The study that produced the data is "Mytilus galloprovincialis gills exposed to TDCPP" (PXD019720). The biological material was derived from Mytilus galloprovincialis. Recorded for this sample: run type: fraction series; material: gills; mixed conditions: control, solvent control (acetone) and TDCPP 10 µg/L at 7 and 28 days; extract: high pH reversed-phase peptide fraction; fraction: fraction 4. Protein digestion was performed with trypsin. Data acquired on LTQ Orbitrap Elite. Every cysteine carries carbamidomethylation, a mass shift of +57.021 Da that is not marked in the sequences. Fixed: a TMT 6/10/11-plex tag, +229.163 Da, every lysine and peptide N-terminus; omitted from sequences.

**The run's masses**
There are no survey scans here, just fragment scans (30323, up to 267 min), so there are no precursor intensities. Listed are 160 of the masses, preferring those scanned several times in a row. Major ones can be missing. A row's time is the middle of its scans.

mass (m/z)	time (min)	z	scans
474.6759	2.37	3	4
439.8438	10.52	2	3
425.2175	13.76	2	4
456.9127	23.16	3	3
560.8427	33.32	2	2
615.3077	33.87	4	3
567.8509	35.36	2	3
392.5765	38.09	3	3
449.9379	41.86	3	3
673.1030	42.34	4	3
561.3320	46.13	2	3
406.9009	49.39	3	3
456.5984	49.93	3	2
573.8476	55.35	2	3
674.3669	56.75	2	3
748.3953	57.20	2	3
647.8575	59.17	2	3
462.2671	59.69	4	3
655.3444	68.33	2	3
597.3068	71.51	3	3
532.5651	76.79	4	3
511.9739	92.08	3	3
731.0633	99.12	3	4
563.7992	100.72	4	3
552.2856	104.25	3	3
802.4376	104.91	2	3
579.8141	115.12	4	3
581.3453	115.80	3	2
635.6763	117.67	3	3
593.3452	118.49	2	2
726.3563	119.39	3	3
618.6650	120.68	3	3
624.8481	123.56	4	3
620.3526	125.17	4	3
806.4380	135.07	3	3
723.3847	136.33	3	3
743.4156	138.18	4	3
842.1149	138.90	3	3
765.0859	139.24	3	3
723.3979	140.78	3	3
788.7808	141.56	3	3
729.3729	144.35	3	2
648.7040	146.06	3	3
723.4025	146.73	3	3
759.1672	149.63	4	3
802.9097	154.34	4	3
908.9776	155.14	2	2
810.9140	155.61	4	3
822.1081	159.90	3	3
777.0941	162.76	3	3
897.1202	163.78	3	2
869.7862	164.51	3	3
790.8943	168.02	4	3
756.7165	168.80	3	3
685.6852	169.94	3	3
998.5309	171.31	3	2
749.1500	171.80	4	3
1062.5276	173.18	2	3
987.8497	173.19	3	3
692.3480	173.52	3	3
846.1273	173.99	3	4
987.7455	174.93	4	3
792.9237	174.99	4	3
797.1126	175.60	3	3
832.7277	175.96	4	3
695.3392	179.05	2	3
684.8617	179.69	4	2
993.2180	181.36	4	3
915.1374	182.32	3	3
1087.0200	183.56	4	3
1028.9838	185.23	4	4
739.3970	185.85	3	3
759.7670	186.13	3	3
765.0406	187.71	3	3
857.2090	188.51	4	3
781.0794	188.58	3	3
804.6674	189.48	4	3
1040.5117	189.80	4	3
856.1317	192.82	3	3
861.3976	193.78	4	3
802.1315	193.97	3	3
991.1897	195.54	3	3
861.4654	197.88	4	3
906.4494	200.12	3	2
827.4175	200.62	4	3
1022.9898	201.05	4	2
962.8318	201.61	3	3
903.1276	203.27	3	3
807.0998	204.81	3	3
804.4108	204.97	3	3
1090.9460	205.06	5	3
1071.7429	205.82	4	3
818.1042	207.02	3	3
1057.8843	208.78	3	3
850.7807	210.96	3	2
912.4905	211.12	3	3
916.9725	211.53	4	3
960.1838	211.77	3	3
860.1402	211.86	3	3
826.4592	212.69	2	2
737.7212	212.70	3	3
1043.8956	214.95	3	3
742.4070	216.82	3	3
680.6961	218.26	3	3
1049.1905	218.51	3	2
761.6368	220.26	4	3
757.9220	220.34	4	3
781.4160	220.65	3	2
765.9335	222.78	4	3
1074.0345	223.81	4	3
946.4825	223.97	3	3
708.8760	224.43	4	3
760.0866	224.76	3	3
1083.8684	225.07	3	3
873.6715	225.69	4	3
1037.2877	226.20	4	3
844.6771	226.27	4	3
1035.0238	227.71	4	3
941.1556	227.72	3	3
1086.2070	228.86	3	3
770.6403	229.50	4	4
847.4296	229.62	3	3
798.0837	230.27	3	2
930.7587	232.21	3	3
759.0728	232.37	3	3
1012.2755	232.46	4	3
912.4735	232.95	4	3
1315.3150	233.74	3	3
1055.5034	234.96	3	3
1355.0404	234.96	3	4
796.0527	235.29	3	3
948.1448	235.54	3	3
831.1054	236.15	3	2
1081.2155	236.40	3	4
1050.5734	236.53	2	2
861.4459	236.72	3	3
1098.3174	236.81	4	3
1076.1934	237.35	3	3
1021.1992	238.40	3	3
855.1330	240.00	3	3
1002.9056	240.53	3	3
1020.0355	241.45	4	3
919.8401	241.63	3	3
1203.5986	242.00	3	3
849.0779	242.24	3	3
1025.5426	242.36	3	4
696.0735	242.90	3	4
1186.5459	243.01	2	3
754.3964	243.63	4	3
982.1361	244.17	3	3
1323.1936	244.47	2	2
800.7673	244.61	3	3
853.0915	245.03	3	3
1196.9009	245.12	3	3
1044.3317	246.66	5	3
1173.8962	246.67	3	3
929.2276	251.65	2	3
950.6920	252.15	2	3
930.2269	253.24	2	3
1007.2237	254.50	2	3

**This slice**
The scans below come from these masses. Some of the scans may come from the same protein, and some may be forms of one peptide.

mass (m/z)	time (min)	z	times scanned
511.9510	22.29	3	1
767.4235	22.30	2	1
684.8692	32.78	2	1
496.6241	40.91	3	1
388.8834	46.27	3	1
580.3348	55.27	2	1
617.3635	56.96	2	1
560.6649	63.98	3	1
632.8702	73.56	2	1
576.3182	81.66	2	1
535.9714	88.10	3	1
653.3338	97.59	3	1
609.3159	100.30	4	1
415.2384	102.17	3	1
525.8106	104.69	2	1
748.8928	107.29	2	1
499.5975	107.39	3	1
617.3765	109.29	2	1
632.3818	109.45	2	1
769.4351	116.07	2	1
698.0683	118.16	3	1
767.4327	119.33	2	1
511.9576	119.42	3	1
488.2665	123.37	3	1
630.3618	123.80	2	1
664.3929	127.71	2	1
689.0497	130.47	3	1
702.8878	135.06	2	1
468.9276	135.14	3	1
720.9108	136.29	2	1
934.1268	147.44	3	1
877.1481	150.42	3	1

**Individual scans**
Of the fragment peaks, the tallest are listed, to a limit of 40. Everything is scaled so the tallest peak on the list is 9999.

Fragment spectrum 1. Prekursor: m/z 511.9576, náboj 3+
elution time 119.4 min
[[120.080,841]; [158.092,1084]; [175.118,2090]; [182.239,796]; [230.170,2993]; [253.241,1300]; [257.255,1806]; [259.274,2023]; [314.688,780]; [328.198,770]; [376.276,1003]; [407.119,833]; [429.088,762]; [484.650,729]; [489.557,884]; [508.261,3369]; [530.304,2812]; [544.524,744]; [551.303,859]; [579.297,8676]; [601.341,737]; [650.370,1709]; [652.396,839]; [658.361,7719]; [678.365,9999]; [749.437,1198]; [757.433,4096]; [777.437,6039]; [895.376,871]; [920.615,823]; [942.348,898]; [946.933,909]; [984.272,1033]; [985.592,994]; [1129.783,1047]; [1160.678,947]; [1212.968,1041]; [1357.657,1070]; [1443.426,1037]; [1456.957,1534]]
Peak labels: 158.09 = y1-NH3, 175.12 = y1, 230.17 = cleaved tag, 328.20 = y3-NH3, 508.26 = b2, 530.30 = y6, 551.30 = a3, 579.30 = b3, 601.34 = y7, 650.37 = a4, 658.36 = y8, 678.37 = b4, 749.44 = a5, 757.43 = y9, 777.44 = b5
Ranking:
* YDAVVVGAGGAGLR - 0.99
Source protein: Succinate dehydrogenase (Ubiquinone) flavoprotein subunit (MGAL_10B018239, A0A8B6D2H6)

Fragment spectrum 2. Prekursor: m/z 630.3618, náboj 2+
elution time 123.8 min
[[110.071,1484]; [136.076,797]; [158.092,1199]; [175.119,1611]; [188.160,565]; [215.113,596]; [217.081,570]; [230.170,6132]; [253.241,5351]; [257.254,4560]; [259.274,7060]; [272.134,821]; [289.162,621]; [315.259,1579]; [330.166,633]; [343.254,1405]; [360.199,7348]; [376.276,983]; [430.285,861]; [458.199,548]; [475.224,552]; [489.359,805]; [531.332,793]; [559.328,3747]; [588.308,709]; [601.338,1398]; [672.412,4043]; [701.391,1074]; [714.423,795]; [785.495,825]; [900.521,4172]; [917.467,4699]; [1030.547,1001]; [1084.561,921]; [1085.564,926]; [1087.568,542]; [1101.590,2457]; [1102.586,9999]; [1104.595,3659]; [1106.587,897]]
Peak labels: 158.09 = y1-NH3, 175.12 = y1, 215.11 = y2-NH3, 217.08 = SE internal, 230.17 = cleaved tag, 272.13 = y3-NH3, 289.16 = y3, 315.26 = a1, 330.17 = SEI internal, 343.25 = b1, 360.20 = y4, 430.29 = b2, 458.20 = y5-NH3, 475.22 = y5, 531.33 = a3, 559.33 = b3, 588.31 = y6, 672.41 = b4, 701.39 = y7, 785.50 = b5, 900.52 = b6, 917.47 = y9
Ranking:
* ISEIIDAGGR - 0.99
Source protein: Syntenin-1 (MGAL_10B005038, A0A8B6GFB3)

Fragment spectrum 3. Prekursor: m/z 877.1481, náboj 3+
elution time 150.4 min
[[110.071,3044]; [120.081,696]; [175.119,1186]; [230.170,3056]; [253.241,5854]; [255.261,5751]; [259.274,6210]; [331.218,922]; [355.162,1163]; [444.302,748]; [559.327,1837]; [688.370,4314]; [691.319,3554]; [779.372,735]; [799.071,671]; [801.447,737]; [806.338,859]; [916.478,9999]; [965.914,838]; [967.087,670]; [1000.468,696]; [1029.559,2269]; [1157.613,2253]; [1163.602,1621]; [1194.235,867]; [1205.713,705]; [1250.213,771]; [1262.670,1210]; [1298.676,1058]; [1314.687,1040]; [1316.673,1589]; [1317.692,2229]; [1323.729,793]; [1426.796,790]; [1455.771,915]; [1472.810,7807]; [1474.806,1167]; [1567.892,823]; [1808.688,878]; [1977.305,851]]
Peak labels: 175.12 = y1, 230.17 = cleaved tag, 331.22 = b1, 444.30 = b2, 559.33 = b3, 688.37 = b4, 691.32 = y5, 801.45 = b5, 806.34 = y6, 916.48 = b6, 1029.56 = b7, 1157.61 = b8, 1163.60 = y7, 1262.67 = y8, 1455.77 = y10-NH3, 1472.81 = y10
Ranking:
* TIDEIDLQPLVKDQECVR - 0.99
Source protein: Dynein heavy chain, axonemal (MGAL_10B085379, A0A8B6GIW3)

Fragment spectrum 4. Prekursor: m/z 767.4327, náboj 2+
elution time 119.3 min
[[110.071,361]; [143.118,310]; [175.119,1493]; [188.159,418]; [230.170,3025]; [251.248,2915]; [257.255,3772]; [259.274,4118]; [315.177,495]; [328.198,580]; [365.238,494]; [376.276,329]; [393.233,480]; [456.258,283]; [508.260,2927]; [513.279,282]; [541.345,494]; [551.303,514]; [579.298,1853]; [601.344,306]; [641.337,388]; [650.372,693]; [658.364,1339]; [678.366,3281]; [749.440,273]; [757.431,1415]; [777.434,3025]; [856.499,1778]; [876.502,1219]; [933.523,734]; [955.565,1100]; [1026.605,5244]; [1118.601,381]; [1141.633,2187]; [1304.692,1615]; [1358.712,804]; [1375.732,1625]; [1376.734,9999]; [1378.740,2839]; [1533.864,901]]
The same neutral mass as scan 1, at another charge and at about the same time. The peaks in common include that scan's b2, b3, b4, b5, y1, y7, y8 and y9.
Peak labels: 175.12 = y1, 230.17 = cleaved tag, 328.20 = y3-NH3, 365.24 = a1, 393.23 = b1, 456.26 = y5-NH3, 508.26 = b2, 513.28 = y6-NH3, 551.30 = a3, 579.30 = b3, 601.34 = y7, 641.34 = y8-NH3, 650.37 = a4, 658.36 = y8, 678.37 = b4, 749.44 = a5, 757.43 = y9, 777.43 = b5, 856.50 = y10, 876.50 = b6, 933.52 = b7, 955.57 = y11, 1026.61 = y12, 1118.60 = b10, 1141.63 = y13, 1533.86 = precursor
Ranking:
* YDAVVVGAGGAGLR - 0.99
Source protein: Succinate dehydrogenase (Ubiquinone) flavoprotein subunit (MGAL_10B018239, A0A8B6D2H6)

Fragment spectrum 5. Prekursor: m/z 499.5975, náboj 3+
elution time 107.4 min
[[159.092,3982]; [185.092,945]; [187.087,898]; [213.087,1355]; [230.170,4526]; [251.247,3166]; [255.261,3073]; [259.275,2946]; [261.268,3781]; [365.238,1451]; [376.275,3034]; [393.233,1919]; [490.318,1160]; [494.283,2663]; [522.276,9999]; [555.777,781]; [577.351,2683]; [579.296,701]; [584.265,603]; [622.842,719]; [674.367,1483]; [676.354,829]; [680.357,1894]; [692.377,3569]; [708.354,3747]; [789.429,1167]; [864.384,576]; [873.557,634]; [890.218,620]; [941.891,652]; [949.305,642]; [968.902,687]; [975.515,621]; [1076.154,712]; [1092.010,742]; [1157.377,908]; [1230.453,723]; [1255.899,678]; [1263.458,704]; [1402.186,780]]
Peak labels: 159.09 = W immonium, 185.09 = PD-CO internal, 213.09 = PD internal, 230.17 = cleaved tag, 365.24 = a1, 376.28 = y1, 393.23 = b1, 490.32 = y2, 494.28 = a2, 522.28 = b2, 577.35 = y3, 674.37 = y4-H2O, 680.36 = a3, 692.38 = y4, 708.35 = b3, 789.43 = y5, 975.52 = y6
Ranking:
* YEWPDSNK - 0.99
Source protein: Uncharacterized protein (MGAL_10B075731, A0A8B6HFP0)

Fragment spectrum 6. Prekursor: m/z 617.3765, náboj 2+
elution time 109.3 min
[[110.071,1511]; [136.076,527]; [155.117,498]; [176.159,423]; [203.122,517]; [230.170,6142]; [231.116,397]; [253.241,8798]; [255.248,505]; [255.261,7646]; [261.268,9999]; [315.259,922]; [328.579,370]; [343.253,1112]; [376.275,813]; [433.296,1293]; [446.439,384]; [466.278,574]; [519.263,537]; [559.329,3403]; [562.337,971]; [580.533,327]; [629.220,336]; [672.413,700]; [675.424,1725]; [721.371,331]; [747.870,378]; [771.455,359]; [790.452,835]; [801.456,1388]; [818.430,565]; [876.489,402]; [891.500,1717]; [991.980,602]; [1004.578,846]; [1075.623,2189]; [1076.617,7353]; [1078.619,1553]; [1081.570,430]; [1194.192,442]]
Peak labels: 230.17 = cleaved tag, 315.26 = a1, 343.25 = b1, 376.28 = y1, 433.30 = y2, 559.33 = b3, 562.34 = y3, 672.41 = b4, 675.42 = y4, 790.45 = y5, 801.46 = b5, 891.50 = y6
Ranking:
* LTDLEGK - 0.99
Source protein: EF-hand domain-containing protein (MGAL_10B019605, A0A8B6G4C5)

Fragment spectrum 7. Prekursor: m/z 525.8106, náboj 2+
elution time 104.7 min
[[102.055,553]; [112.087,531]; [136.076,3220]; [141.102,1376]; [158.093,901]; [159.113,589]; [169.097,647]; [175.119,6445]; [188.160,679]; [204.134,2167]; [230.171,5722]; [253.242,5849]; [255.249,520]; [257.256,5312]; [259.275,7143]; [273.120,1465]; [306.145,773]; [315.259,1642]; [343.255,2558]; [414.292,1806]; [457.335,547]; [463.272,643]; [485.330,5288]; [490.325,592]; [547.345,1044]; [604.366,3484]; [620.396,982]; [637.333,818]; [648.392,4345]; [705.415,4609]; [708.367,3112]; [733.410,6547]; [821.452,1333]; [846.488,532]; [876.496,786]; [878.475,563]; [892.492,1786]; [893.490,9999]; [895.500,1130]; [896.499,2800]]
Peak labels: 112.09 = R-NH3 immonium, 136.08 = Y immonium, 158.09 = y1-NH3, 175.12 = y1, 230.17 = cleaved tag, 273.12 = y2-NH3, 306.15 = AAY internal, 315.26 = a1, 343.26 = b1, 414.29 = b2, 457.34 = a3, 485.33 = b3, 620.40 = a4, 637.33 = y5, 648.39 = b4, 708.37 = y6, 876.50 = b6
Ranking:
* LAAYIDR - 0.98
Source protein: Lamin B (MGAL_10B030651, A0A8B6EC67)

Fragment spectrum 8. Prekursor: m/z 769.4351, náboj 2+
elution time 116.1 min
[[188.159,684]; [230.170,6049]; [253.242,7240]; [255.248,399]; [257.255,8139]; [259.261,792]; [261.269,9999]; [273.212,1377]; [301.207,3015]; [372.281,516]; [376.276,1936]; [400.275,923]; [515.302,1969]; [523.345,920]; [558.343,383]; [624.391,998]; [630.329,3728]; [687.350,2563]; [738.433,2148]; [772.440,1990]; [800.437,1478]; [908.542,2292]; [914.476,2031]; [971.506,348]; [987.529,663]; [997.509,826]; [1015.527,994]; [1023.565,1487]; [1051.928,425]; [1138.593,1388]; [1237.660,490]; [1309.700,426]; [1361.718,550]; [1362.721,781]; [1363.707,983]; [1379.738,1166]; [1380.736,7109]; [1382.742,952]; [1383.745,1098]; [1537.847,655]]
Peak labels: 230.17 = cleaved tag, 273.21 = a1, 301.21 = b1, 372.28 = a2, 376.28 = y1, 400.28 = b2, 515.30 = b3, 523.35 = y2, 624.39 = y3, 630.33 = b4, 687.35 = b5, 738.43 = y4, 772.44 = a6, 800.44 = b6, 908.54 = y6, 914.48 = b7, 987.53 = a8, 997.51 = b8-H2O, 1015.53 = b8, 1023.57 = y7, 1138.59 = y8, 1237.66 = y9
Ranking:
* AVDDGINTFK - 0.99
Source protein: T-complex protein 1 subunit theta (MGAL_10B079740, A0A8B6CDY5)

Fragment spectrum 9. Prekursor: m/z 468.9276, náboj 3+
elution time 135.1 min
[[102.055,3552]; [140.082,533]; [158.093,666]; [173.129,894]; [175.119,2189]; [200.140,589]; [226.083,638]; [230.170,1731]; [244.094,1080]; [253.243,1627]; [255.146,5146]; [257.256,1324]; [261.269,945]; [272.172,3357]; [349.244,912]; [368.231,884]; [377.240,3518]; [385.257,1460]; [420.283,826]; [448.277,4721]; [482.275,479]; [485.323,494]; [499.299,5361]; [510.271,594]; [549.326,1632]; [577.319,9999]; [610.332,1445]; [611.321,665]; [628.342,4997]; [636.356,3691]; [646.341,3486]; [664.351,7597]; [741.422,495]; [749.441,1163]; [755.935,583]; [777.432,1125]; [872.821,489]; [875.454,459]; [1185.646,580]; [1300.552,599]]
Peak labels: 102.06 = E immonium, 158.09 = y1-NH3, 175.12 = y1, 226.08 = EN-H2O internal, 230.17 = cleaved tag, 244.09 = EN internal, 255.15 = y2-NH3, 272.17 = y2, 349.24 = a1, 368.23 = y3-NH3, 377.24 = b1, 385.26 = y3, 420.28 = a2, 448.28 = b2, 482.28 = y4-NH3, 499.30 = y4, 549.33 = a3, 577.32 = b3, 610.33 = y5-H2O, 611.32 = y5-NH3, 628.34 = y5, 636.36 = a4, 646.34 = b4-H2O, 664.35 = b4, 741.42 = y6, 749.44 = a5, 777.43 = b5
Ranking:
* FAESLENLPR - 0.99
Source protein: T-complex protein 1 subunit theta (MGAL_10B079740, A0A8B6CDY5)

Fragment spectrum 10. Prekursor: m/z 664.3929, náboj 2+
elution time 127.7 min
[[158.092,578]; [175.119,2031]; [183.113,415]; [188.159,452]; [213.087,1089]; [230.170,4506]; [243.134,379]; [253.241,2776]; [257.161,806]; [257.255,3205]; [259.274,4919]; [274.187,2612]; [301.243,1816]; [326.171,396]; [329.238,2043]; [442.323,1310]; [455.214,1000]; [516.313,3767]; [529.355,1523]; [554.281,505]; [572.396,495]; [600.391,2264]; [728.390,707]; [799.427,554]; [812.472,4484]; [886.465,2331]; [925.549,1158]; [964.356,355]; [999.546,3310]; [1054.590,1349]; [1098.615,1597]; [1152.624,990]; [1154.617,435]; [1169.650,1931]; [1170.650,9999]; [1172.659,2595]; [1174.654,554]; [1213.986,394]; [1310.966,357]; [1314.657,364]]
Peak labels: 158.09 = y1-NH3, 175.12 = y1, 213.09 = PD internal, 230.17 = cleaved tag, 243.13 = LE internal, 257.16 = y2-NH3, 274.19 = y2, 301.24 = a1, 326.17 = PDL internal, 329.24 = b1, 442.32 = b2, 455.21 = PDLE internal, 516.31 = y4, 529.36 = b3, 554.28 = PDLEV internal, 572.40 = a4, 600.39 = b4, 728.39 = y6, 799.43 = y7, 812.47 = b6, 886.47 = y8, 925.55 = b7, 999.55 = y9, 1054.59 = b8
Ranking:
* VLSAPDLEVR - 0.99
Source protein: Coatomer subunit beta (MGAL_10B014351, A0A8B6F1F4)

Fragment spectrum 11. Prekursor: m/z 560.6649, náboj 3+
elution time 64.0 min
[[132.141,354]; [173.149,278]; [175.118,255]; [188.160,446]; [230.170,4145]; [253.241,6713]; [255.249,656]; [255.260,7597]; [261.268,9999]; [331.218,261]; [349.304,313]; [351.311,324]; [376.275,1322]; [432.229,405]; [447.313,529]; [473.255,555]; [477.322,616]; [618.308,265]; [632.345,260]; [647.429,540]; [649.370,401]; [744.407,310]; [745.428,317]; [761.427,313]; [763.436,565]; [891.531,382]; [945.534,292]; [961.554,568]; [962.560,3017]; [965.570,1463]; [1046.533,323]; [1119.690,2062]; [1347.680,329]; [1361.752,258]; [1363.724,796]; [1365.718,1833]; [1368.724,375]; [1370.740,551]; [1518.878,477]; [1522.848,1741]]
Peak labels: 230.17 = cleaved tag, 376.28 = y1, 432.23 = b2, 477.32 = y2, 632.35 = y4-NH3, 649.37 = y4
Ranking:
* SDLEKGDTK - 0.80
* other - 0.20
Source protein: Coatomer subunit beta (MGAL_10B014351, A0A8B6F1F4), if the peptide is right

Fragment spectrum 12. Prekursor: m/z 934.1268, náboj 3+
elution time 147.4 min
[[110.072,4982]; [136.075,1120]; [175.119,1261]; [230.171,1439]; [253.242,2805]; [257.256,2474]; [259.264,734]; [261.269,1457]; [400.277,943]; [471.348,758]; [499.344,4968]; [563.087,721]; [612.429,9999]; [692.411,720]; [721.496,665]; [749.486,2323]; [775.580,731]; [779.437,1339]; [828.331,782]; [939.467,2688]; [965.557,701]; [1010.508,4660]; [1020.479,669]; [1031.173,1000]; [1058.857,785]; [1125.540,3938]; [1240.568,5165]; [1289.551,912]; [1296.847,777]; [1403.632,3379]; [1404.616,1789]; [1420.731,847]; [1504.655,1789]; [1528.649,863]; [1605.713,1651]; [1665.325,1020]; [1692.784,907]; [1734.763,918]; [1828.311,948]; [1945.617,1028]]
Peak labels: 110.07 = H immonium, 136.08 = Y immonium, 175.12 = y1, 230.17 = cleaved tag, 400.28 = b2, 471.35 = a3, 499.34 = b3, 612.43 = b4, 692.41 = y6, 721.50 = a5, 749.49 = b5, 779.44 = y7, 939.47 = y8, 965.56 = b7, 1010.51 = y9, 1125.54 = y10, 1240.57 = y11, 1403.63 = y12, 1504.66 = y13, 1605.71 = y14, 1734.76 = y15
Ranking:
* IGVLHTDTETTYDDACSTGFVIR - 0.75
* other - 0.25

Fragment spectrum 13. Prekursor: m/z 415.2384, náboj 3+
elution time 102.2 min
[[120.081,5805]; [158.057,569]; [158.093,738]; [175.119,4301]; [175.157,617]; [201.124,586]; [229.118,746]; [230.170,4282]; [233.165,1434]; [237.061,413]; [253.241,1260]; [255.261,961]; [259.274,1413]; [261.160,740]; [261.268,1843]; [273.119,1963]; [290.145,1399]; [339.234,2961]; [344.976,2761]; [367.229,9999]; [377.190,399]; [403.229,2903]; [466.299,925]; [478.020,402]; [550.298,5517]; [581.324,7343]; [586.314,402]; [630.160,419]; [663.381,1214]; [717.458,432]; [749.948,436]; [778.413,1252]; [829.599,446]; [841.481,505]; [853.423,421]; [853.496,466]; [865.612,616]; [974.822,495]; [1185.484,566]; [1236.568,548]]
Peak labels: 120.08 = F immonium, 158.09 = y1-NH3, 175.12 = y1, 201.12 = DI-CO internal, 229.12 = DI internal, 230.17 = cleaved tag, 233.17 = IF-CO internal, 261.16 = IF internal, 273.12 = y2-NH3, 290.15 = y2, 339.23 = a1, 367.23 = b1, 403.23 = y3, 466.30 = b2, 550.30 = y4, 581.32 = b3, 663.38 = y5, 778.41 = y6, 841.48 = b5
Ranking:
* HVDIFLDR - 0.99
Source protein: (S)-3-amino-2-methylpropionate transaminase (MGAL_10B036680, A0A8B6DME3)

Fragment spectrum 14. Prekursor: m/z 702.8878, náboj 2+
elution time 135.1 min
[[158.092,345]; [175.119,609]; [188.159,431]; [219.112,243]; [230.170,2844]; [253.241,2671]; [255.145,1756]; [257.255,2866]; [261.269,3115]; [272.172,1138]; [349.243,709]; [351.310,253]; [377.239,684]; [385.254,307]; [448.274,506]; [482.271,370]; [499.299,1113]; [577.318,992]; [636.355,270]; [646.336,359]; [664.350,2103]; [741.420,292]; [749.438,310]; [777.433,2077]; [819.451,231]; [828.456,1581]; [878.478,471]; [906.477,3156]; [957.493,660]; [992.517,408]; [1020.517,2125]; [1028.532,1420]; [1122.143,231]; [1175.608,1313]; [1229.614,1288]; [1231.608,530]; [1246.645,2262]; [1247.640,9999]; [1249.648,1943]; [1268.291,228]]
The same neutral mass as scan 9, in a different charge state and at about the same time. The peaks in common include scan 9's b3, b4, b5, y1, y2, y3, y4 and y6.
Peak labels: 158.09 = y1-NH3, 175.12 = y1, 230.17 = cleaved tag, 255.15 = y2-NH3, 272.17 = y2, 349.24 = a1, 377.24 = b1, 385.25 = y3, 448.27 = b2, 482.27 = y4-NH3, 499.30 = y4, 577.32 = b3, 636.36 = a4, 646.34 = b4-H2O, 664.35 = b4, 741.42 = y6, 749.44 = a5, 777.43 = b5, 828.46 = y7, 878.48 = a6, 906.48 = b6, 957.49 = y8, 992.52 = a7, 1020.52 = b7, 1028.53 = y9
Ranking:
* FAESLENLPR - 0.99
Source protein: T-complex protein 1 subunit theta (MGAL_10B079740, A0A8B6CDY5)

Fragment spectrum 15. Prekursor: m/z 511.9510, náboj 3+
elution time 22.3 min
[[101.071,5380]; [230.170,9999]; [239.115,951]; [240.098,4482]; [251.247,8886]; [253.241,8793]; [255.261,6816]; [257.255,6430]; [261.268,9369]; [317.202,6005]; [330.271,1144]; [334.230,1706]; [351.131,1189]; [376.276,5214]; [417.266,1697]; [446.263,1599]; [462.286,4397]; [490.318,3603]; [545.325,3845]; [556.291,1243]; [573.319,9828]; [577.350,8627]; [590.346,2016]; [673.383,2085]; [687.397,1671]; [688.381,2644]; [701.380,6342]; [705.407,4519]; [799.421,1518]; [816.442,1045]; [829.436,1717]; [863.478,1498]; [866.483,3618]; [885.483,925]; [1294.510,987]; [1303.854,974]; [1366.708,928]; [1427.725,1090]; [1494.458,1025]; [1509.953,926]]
Peak labels: 101.07 = Q immonium, 230.17 = cleaved tag, 317.20 = b1, 376.28 = y1, 417.27 = a2, 490.32 = y2, 545.33 = a3, 556.29 = b3-NH3, 573.32 = b3, 577.35 = y3, 673.38 = a4, 687.40 = y4-H2O, 688.38 = y4-NH3, 701.38 = b4, 705.41 = y4, 816.44 = y5-NH3, 829.44 = b5
Ranking:
* SQQQQQSNK - 0.99
Source protein: Calmodulin-like protein 3 (MGAL_10B066646, A0A8B6C2M7)

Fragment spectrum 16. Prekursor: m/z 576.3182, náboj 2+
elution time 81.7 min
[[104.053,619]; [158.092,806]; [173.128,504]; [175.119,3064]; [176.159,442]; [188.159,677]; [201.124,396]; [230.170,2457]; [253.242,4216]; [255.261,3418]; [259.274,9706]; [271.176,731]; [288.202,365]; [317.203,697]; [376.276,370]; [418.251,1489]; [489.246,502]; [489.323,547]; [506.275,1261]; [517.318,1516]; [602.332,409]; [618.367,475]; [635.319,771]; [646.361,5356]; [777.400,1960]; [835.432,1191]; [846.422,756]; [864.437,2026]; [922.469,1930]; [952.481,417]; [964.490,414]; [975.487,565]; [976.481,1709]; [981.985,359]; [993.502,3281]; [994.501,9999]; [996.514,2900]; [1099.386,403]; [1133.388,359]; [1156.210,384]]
Peak labels: 104.05 = M immonium, 158.09 = y1-NH3, 175.12 = y1, 230.17 = cleaved tag, 271.18 = y2-NH3, 288.20 = y2, 317.20 = b1, 418.25 = b2, 489.25 = y4-NH3, 489.32 = a3, 506.28 = y4, 517.32 = b3, 618.37 = a4, 635.32 = y5, 646.36 = b4, 835.43 = y7, 846.42 = b6-H2O, 864.44 = b6
Ranking:
* STVEM[+15.9949]ALR - 0.90
Source protein: Putative C1q domain containing protein MgC1q21 (MgC1q21, F0V458)

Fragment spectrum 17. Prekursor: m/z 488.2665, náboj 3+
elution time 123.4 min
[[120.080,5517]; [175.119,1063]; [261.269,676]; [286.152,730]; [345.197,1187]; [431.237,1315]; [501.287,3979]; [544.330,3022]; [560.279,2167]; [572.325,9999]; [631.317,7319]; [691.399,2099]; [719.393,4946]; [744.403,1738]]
Peak labels: 120.08 = F immonium, 175.12 = y1, 286.15 = y2-NH3, 345.20 = b1, 431.24 = y3, 501.29 = b3, 544.33 = a4, 560.28 = y4, 572.33 = b4, 631.32 = y5, 691.40 = a5, 719.39 = b5, 744.40 = y6
Ranking:
* DVGAFLAEQQR - 0.99
Source protein: 26S proteasome non-ATPase regulatory subunit 13 (MGAL_10B048711, A0A8B6FUG8)

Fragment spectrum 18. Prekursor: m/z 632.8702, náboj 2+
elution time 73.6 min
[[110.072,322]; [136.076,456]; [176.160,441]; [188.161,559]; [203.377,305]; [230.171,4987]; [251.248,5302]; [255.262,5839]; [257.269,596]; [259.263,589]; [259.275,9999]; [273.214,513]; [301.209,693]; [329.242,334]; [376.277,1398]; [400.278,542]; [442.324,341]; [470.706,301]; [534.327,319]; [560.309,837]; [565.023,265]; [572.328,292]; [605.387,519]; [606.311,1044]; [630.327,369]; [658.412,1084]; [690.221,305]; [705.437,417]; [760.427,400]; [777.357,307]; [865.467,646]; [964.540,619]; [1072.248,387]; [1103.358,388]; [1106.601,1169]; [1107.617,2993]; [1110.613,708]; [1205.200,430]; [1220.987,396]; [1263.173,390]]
Peak labels: 230.17 = cleaved tag, 273.21 = a1, 301.21 = b1, 376.28 = y1, 400.28 = b2, 560.31 = b3, 705.44 = y4, 760.43 = b5, 865.47 = y5, 964.54 = y6
Ranking:
* AVCVTEK - 0.75
* other - 0.25
Source protein: Uncharacterized protein (MGAL_10B059199, A0A8B6H3S2), if the peptide is right

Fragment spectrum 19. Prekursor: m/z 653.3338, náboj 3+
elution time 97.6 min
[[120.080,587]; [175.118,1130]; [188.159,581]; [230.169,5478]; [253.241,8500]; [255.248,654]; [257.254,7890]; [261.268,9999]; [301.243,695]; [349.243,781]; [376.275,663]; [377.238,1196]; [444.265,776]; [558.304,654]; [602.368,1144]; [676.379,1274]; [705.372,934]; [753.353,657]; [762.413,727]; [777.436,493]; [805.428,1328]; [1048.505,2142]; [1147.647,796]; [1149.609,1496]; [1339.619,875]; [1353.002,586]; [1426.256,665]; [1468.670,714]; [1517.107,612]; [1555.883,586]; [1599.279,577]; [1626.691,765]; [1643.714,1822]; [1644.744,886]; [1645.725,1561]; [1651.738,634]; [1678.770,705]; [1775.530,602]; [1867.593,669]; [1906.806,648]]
Peak labels: 120.08 = F immonium, 175.12 = y1, 230.17 = cleaved tag, 349.24 = a1, 377.24 = b1, 676.38 = b4, 762.41 = y4-NH3, 777.44 = a5, 805.43 = b5, 1048.51 = b7, 1339.62 = y9, 1468.67 = y10
Ranking:
* FLEGEQDMSCKR - 0.99
Source protein: Coatomer subunit beta (MGAL_10B014351, A0A8B6F1F4)

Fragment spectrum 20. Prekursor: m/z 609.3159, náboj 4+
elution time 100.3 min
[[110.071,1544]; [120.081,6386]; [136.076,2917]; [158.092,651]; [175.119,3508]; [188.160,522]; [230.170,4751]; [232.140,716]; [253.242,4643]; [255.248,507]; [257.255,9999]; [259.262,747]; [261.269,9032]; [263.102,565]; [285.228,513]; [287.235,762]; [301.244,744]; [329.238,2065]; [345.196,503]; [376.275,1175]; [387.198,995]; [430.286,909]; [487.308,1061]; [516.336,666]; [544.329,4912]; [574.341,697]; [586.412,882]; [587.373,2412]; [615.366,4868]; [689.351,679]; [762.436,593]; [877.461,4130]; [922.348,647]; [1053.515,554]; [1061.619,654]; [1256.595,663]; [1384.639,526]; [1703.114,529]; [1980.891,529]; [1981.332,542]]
Peak labels: 120.08 = F immonium, 136.08 = Y immonium, 158.09 = y1-NH3, 175.12 = y1, 230.17 = cleaved tag, 263.10 = FD internal, 301.24 = a1, 329.24 = b1, 387.20 = y3, 430.29 = b2, 487.31 = b3, 516.34 = a4, 544.33 = b4, 587.37 = a5, 615.37 = b5, 689.35 = y9-NH3++, 762.44 = b6, 877.46 = b7, 1053.52 = y16++, 1256.60 = b10
Ranking:
* VTGGAFDYTDDRYKPDR - 0.99
Source protein: Uncharacterized protein (MGAL_10B059745, A0A8B6DMI2)

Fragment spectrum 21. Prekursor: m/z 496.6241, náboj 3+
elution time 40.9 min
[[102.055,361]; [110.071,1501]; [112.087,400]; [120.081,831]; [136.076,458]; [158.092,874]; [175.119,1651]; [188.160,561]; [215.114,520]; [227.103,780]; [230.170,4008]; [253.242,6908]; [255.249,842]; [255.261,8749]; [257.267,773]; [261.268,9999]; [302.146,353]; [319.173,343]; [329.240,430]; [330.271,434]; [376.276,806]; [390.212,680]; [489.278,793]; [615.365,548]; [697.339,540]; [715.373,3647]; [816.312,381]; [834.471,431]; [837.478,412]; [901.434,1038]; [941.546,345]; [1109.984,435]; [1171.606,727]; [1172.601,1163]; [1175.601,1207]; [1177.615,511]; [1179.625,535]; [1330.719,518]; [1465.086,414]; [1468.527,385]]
Peak labels: 102.06 = E immonium, 112.09 = R-NH3 immonium, 158.09 = y1-NH3, 175.12 = y1, 215.11 = y2-NH3, 230.17 = cleaved tag, 302.15 = y3-NH3, 319.17 = y3, 390.21 = y4, 489.28 = y5, 715.37 = y7, 901.43 = y9
Ranking:
* KGEPEVASGR - 0.99
Source protein: Xylose isomerase (MGAL_10B043356, A0A8B6FK68)

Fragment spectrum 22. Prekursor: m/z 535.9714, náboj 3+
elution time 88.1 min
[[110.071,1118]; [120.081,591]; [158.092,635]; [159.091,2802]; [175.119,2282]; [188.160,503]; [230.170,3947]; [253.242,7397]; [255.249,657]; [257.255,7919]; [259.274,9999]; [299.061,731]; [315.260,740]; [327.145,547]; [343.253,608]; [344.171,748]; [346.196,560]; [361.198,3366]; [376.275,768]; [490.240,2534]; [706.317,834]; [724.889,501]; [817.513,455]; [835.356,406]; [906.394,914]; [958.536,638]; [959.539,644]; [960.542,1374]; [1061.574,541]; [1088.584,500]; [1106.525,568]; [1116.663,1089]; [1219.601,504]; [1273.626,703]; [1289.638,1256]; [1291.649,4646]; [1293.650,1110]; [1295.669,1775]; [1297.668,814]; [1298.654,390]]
Peak labels: 158.09 = y1-NH3, 159.09 = W immonium, 175.12 = y1, 230.17 = cleaved tag, 315.26 = a1, 343.25 = b1, 344.17 = y2-NH3, 361.20 = y2, 490.24 = y3, 706.32 = y5, 835.36 = y6, 906.39 = y7, 1116.66 = b6
Ranking:
* LKAETDEWR - 0.99
Source protein: Lamin B (MGAL_10B030651, A0A8B6EC67)

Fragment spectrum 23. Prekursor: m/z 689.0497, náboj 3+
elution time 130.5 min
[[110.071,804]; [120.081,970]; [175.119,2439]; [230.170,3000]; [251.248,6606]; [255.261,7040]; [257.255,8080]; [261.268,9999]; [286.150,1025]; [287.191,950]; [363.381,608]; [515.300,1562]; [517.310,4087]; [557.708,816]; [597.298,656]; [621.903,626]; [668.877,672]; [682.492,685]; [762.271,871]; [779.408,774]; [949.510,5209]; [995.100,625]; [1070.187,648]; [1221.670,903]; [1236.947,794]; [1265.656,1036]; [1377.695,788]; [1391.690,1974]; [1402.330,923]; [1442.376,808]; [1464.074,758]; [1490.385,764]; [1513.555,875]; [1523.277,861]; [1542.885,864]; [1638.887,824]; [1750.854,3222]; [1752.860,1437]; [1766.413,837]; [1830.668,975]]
Peak labels: 120.08 = F immonium, 175.12 = y1, 230.17 = cleaved tag, 286.15 = y2-NH3, 287.19 = b1, 515.30 = b3, 517.31 = y4, 779.41 = y6, 949.51 = y8
Ranking:
* GIDEKDGLFDTIQR - 0.90
Source protein: Ubiquitin carboxyl-terminal hydrolase 9/24 (MGAL_10B029378, A0A8B6BZS0)

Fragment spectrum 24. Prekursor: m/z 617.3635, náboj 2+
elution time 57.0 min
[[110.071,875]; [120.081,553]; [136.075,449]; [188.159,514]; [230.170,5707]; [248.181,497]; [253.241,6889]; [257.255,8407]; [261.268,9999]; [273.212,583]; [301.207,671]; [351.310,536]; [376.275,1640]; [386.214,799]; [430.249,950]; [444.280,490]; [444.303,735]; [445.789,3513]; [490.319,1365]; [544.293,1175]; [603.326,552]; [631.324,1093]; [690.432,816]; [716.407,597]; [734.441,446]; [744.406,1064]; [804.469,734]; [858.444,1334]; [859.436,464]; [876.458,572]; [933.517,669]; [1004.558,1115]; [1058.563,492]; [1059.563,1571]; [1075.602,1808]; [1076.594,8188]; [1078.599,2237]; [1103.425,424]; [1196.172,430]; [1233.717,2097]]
Peak labels: 230.17 = cleaved tag, 273.21 = a1, 301.21 = b1, 376.28 = y1, 430.25 = b2, 490.32 = y2, 544.29 = b3, 603.33 = a4, 631.32 = b4, 690.43 = y4, 744.41 = b5, 804.47 = y5, 858.44 = b6, 933.52 = y6, 1233.72 = precursor
Ranking:
* AENSLNK - 0.99
Source protein: Uncharacterized protein (MGAL_10B075731, A0A8B6HFP0)

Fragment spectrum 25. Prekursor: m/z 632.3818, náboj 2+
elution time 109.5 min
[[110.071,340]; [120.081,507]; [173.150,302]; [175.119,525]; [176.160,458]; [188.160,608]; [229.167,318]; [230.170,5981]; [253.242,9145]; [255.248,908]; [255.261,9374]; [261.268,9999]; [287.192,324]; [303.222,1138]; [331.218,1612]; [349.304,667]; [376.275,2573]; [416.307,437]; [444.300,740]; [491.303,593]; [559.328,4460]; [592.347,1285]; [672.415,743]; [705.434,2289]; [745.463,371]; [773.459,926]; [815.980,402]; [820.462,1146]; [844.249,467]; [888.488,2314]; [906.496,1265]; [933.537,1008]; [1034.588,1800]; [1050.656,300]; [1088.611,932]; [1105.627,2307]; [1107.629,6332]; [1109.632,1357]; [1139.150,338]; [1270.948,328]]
Peak labels: 230.17 = cleaved tag, 303.22 = a1, 331.22 = b1, 376.28 = y1, 416.31 = a2, 444.30 = b2, 491.30 = y2, 559.33 = b3, 592.35 = y3, 672.42 = b4, 705.43 = y4, 745.46 = a5, 773.46 = b5, 820.46 = y5, 888.49 = b6, 933.54 = y6
Ranking:
* TLDLTDK - 0.95
Source protein: Tubulin polymerization-promoting protein family member 3 (MGAL_10B006791, A0A8B6GBQ0)

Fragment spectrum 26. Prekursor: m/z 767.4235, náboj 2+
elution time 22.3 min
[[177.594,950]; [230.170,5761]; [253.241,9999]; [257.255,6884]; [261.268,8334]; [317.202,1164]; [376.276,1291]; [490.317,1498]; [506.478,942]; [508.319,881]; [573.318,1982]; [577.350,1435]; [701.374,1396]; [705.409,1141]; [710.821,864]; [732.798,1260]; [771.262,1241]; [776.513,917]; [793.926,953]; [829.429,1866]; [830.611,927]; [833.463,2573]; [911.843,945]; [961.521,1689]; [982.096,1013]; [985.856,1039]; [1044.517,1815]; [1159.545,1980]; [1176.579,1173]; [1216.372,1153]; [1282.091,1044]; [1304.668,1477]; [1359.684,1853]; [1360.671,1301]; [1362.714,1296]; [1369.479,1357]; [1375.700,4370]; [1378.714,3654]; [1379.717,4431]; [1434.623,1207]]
Same neutral mass as scan 15, in a different charge state and at about the same time. Recurring here: scan 15's b1, b3, b4, b5, y1, y2, y3 and y4.
Peak labels: 230.17 = cleaved tag, 317.20 = b1, 376.28 = y1, 490.32 = y2, 573.32 = b3, 577.35 = y3, 701.37 = b4, 705.41 = y4, 829.43 = b5, 833.46 = y5, 961.52 = y6, 1044.52 = b7
Ranking:
* SQQQQQSNK - 0.99
Source protein: Calmodulin-like protein 3 (MGAL_10B066646, A0A8B6C2M7)

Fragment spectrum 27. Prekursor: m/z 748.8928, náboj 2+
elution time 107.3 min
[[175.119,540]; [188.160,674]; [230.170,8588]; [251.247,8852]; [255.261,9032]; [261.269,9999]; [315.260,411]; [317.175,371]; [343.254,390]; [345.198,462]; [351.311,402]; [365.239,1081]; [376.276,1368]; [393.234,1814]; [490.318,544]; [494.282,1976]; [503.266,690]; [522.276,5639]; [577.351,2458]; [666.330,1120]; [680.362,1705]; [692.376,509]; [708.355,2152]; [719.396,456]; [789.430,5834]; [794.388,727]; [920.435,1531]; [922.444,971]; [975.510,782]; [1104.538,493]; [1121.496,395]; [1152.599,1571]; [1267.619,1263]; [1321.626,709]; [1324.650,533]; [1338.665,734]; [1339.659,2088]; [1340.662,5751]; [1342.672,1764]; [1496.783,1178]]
Same neutral mass as scan 5, in a different charge state and at about the same time. The peaks in common include scan 5's b2, b3, y1, y2, y3, y4, y5 and y6.
Peak labels: 230.17 = cleaved tag, 365.24 = a1, 376.28 = y1, 393.23 = b1, 490.32 = y2, 494.28 = a2, 522.28 = b2, 577.35 = y3, 680.36 = a3, 692.38 = y4, 708.36 = b3, 789.43 = y5, 920.44 = b5, 975.51 = y6, 1496.78 = precursor
Ranking:
* YEWPDSNK - 0.99
Source protein: Uncharacterized protein (MGAL_10B075731, A0A8B6HFP0)

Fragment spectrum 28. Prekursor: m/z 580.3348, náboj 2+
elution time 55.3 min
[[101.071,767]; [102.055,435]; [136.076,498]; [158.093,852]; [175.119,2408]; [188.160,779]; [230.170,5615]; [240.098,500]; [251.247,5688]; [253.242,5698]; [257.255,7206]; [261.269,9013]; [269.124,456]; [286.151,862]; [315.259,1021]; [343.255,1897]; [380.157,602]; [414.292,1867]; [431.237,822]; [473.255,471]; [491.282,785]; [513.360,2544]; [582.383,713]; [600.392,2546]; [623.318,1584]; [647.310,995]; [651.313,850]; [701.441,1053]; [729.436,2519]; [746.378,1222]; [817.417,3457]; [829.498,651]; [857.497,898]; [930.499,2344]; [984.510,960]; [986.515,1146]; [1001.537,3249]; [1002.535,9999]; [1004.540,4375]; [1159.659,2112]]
Peak labels: 101.07 = Q immonium, 102.06 = E immonium, 158.09 = y1-NH3, 175.12 = y1, 230.17 = cleaved tag, 286.15 = y2-NH3, 315.26 = a1, 343.26 = b1, 414.29 = b2, 431.24 = y3, 513.36 = b3, 582.38 = b4-H2O, 600.39 = b4, 647.31 = y5, 701.44 = a5, 729.44 = b5, 746.38 = y6, 817.42 = y7, 829.50 = a6, 857.50 = b6, 1159.66 = precursor
Ranking:
* LAVSEQQR - 0.99
Source protein: Lamin B (MGAL_10B030651, A0A8B6EC67)

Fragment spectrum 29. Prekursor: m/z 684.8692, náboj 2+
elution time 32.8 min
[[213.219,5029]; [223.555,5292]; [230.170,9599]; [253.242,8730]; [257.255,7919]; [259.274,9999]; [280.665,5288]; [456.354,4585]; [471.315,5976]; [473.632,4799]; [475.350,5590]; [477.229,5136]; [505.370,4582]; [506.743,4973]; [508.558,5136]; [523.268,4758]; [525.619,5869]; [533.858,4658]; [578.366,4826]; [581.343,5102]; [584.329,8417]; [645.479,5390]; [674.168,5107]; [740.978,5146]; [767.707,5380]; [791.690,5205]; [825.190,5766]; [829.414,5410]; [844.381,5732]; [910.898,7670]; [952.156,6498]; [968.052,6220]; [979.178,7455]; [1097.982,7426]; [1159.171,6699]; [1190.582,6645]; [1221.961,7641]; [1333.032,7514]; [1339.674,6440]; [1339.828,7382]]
Peak labels: none made
Ranking: unknown

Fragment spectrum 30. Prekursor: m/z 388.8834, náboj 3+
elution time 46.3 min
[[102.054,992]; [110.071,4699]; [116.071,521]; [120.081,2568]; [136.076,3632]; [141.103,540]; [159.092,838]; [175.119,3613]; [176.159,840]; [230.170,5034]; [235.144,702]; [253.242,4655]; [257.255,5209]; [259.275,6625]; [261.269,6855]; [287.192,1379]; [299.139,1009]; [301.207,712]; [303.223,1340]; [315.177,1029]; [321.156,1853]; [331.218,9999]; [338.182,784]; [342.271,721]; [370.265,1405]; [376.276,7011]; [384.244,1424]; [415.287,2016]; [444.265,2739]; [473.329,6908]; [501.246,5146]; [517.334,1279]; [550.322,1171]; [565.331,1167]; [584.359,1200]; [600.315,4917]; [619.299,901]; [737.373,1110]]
Peak labels: 110.07 = H immonium, 136.08 = Y immonium, 175.12 = y1, 230.17 = cleaved tag, 303.22 = a1, 321.16 = y2-NH3, 331.22 = b1, 338.18 = y2, 501.25 = y3, 565.33 = b3, 600.32 = y4, 737.37 = y5
Ranking:
* TPHVYYR - 0.99
Source protein: Ubiquitin carboxyl-terminal hydrolase 9/24 (MGAL_10B029378, A0A8B6BZS0)

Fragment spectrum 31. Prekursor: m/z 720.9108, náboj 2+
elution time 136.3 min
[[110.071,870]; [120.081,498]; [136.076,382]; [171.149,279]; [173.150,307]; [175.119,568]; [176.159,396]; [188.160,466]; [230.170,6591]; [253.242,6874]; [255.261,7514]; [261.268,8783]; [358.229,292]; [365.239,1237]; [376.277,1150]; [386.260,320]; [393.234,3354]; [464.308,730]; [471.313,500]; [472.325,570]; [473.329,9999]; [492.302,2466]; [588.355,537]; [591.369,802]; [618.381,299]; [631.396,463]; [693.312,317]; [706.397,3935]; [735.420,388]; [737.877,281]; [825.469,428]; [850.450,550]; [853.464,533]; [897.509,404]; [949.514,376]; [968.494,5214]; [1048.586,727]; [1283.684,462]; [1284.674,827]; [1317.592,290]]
Peak labels: 120.08 = F immonium, 136.08 = Y immonium, 230.17 = cleaved tag, 365.24 = a1, 376.28 = y1, 393.23 = b1, 464.31 = a2, 473.33 = y2, 492.30 = b2, 588.36 = y3, 591.37 = b3, 706.40 = b4, 735.42 = y4, 825.47 = a5, 850.45 = y5, 853.46 = b5, 949.51 = y6, 968.49 = b6, 1048.59 = y7
Ranking:
* YVVDFDPK - 0.99
Source protein: Dynein heavy chain, axonemal (MGAL_10B085379, A0A8B6GIW3)

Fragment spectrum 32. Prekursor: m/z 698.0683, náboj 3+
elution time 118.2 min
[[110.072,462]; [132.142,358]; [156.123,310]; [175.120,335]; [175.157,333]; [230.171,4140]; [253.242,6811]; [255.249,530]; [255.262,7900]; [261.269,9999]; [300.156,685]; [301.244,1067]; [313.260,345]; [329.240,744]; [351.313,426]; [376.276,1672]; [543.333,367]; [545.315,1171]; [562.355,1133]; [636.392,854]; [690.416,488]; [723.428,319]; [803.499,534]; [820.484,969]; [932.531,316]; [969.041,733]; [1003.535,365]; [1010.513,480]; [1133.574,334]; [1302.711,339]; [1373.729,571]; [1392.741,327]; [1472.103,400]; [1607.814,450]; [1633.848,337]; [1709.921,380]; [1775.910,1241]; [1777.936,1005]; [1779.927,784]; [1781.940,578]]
Peak labels: 230.17 = cleaved tag, 301.24 = a1, 329.24 = b1, 376.28 = y1, 545.32 = b3, 562.36 = y2, 636.39 = y6-H2O++, 690.42 = y3, 803.50 = y4, 932.53 = y5
Ranking:
* VTDEEKELQWK - 0.99
Source protein: Dynein heavy chain, axonemal (MGAL_10B085379, A0A8B6GIW3)

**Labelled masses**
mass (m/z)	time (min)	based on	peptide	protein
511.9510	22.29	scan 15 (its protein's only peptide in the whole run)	SQQQQQSNK	Calmodulin-like protein 3 (A0A8B6C2M7) (rests on one peptide)
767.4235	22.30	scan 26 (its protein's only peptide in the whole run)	SQQQQQSNK	Calmodulin-like protein 3 (A0A8B6C2M7) (rests on one peptide)
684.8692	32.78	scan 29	unlabelled	-
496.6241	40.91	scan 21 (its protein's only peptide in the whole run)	KGEPEVASGR	Xylose isomerase (A0A8B6FK68) (rests on one peptide)
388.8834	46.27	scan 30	TPHVYYR	Ubiquitin carboxyl-terminal hydrolase 9/24 (A0A8B6BZS0)
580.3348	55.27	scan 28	LAVSEQQR	Lamin B (A0A8B6EC67)
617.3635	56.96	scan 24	AENSLNK	Uncharacterized protein (A0A8B6HFP0)
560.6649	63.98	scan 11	SDLEKGDTK (uncertain)	Coatomer subunit beta (A0A8B6F1F4), if the peptide is right
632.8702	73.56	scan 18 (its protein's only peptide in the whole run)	AVCVTEK (uncertain)	Uncharacterized protein (A0A8B6H3S2), if the peptide is right (rests on one peptide)
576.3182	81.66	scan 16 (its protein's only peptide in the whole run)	STVEM[+15.9949]ALR	MgC1q21 (rests on one peptide)
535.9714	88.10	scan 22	LKAETDEWR	Lamin B (A0A8B6EC67)
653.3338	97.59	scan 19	FLEGEQDMSCKR	Coatomer subunit beta (A0A8B6F1F4)
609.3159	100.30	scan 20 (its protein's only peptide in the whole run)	VTGGAFDYTDDRYKPDR	Uncharacterized protein (A0A8B6DMI2) (rests on one peptide)
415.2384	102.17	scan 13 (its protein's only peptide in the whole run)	HVDIFLDR	(S)-3-amino-2-methylpropionate transaminase (A0A8B6DME3) (rests on one peptide)
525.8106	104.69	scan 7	LAAYIDR	Lamin B (A0A8B6EC67)
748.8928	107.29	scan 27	YEWPDSNK	Uncharacterized protein (A0A8B6HFP0)
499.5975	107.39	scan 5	YEWPDSNK	Uncharacterized protein (A0A8B6HFP0)
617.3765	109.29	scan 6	LTDLEGK	EF-hand domain-containing protein (A0A8B6G4C5)
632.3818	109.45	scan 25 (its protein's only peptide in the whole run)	TLDLTDK	Tubulin polymerization-promoting protein family member 3 (A0A8B6GBQ0) (rests on one peptide)
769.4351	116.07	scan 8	AVDDGINTFK	T-complex protein 1 subunit theta (A0A8B6CDY5)
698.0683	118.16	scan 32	VTDEEKELQWK	Dynein heavy chain, axonemal (A0A8B6GIW3)
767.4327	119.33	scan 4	YDAVVVGAGGAGLR	Succinate dehydrogenase (Ubiquinone) flavoprotein subunit (A0A8B6D2H6)
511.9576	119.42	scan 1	YDAVVVGAGGAGLR	Succinate dehydrogenase (Ubiquinone) flavoprotein subunit (A0A8B6D2H6)
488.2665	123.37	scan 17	DVGAFLAEQQR	26S proteasome non-ATPase regulatory subunit 13 (A0A8B6FUG8)
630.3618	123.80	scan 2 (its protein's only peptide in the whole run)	ISEIIDAGGR	Syntenin-1 (A0A8B6GFB3) (rests on one peptide)
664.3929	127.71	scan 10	VLSAPDLEVR	Coatomer subunit beta (A0A8B6F1F4)
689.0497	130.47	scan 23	GIDEKDGLFDTIQR	Ubiquitin carboxyl-terminal hydrolase 9/24 (A0A8B6BZS0)
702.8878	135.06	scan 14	FAESLENLPR	T-complex protein 1 subunit theta (A0A8B6CDY5)
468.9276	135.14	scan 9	FAESLENLPR	T-complex protein 1 subunit theta (A0A8B6CDY5)
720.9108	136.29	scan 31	YVVDFDPK	Dynein heavy chain, axonemal (A0A8B6GIW3)
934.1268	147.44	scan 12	IGVLHTDTETTYDDACSTGFVIR (uncertain)	-
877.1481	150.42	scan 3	TIDEIDLQPLVKDQECVR	Dynein heavy chain, axonemal (A0A8B6GIW3)

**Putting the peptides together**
- Scans 3, 31 and 32: 3 peptides of Dynein heavy chain, axonemal (MGAL_10B085379, A0A8B6GIW3). These scans cover residues 640-647, 999-1016 and 1111-1121 of its 1549 residues.
- Scans 5, 24 and 27: 2 peptides of Uncharacterized protein (MGAL_10B075731, A0A8B6HFP0). These scans cover residues 31-37 and 123-130 of its 139 residues.
- Scans 7, 22 and 28: 3 peptides of Lamin B (MGAL_10B030651, A0A8B6EC67). These scans cover residues 61-67, 128-136 and 167-174 of its 806 residues.
- Scans 8, 9 and 14: 2 peptides of T-complex protein 1 subunit theta (MGAL_10B079740, A0A8B6CDY5). These scans cover residues 391-400 and 441-450 of its 544 residues.
- Scans 10 and 19: 2 peptides of Coatomer subunit beta (MGAL_10B014351, A0A8B6F1F4). These scans cover residues 201-212 and 349-358 of its 977 residues. Scan 11 may belong here too.
- Scans 23 and 30: 2 peptides of Ubiquitin carboxyl-terminal hydrolase 9/24 (MGAL_10B029378, A0A8B6BZS0). These scans cover residues 597-603 and 1979-1992 of its 2217 residues.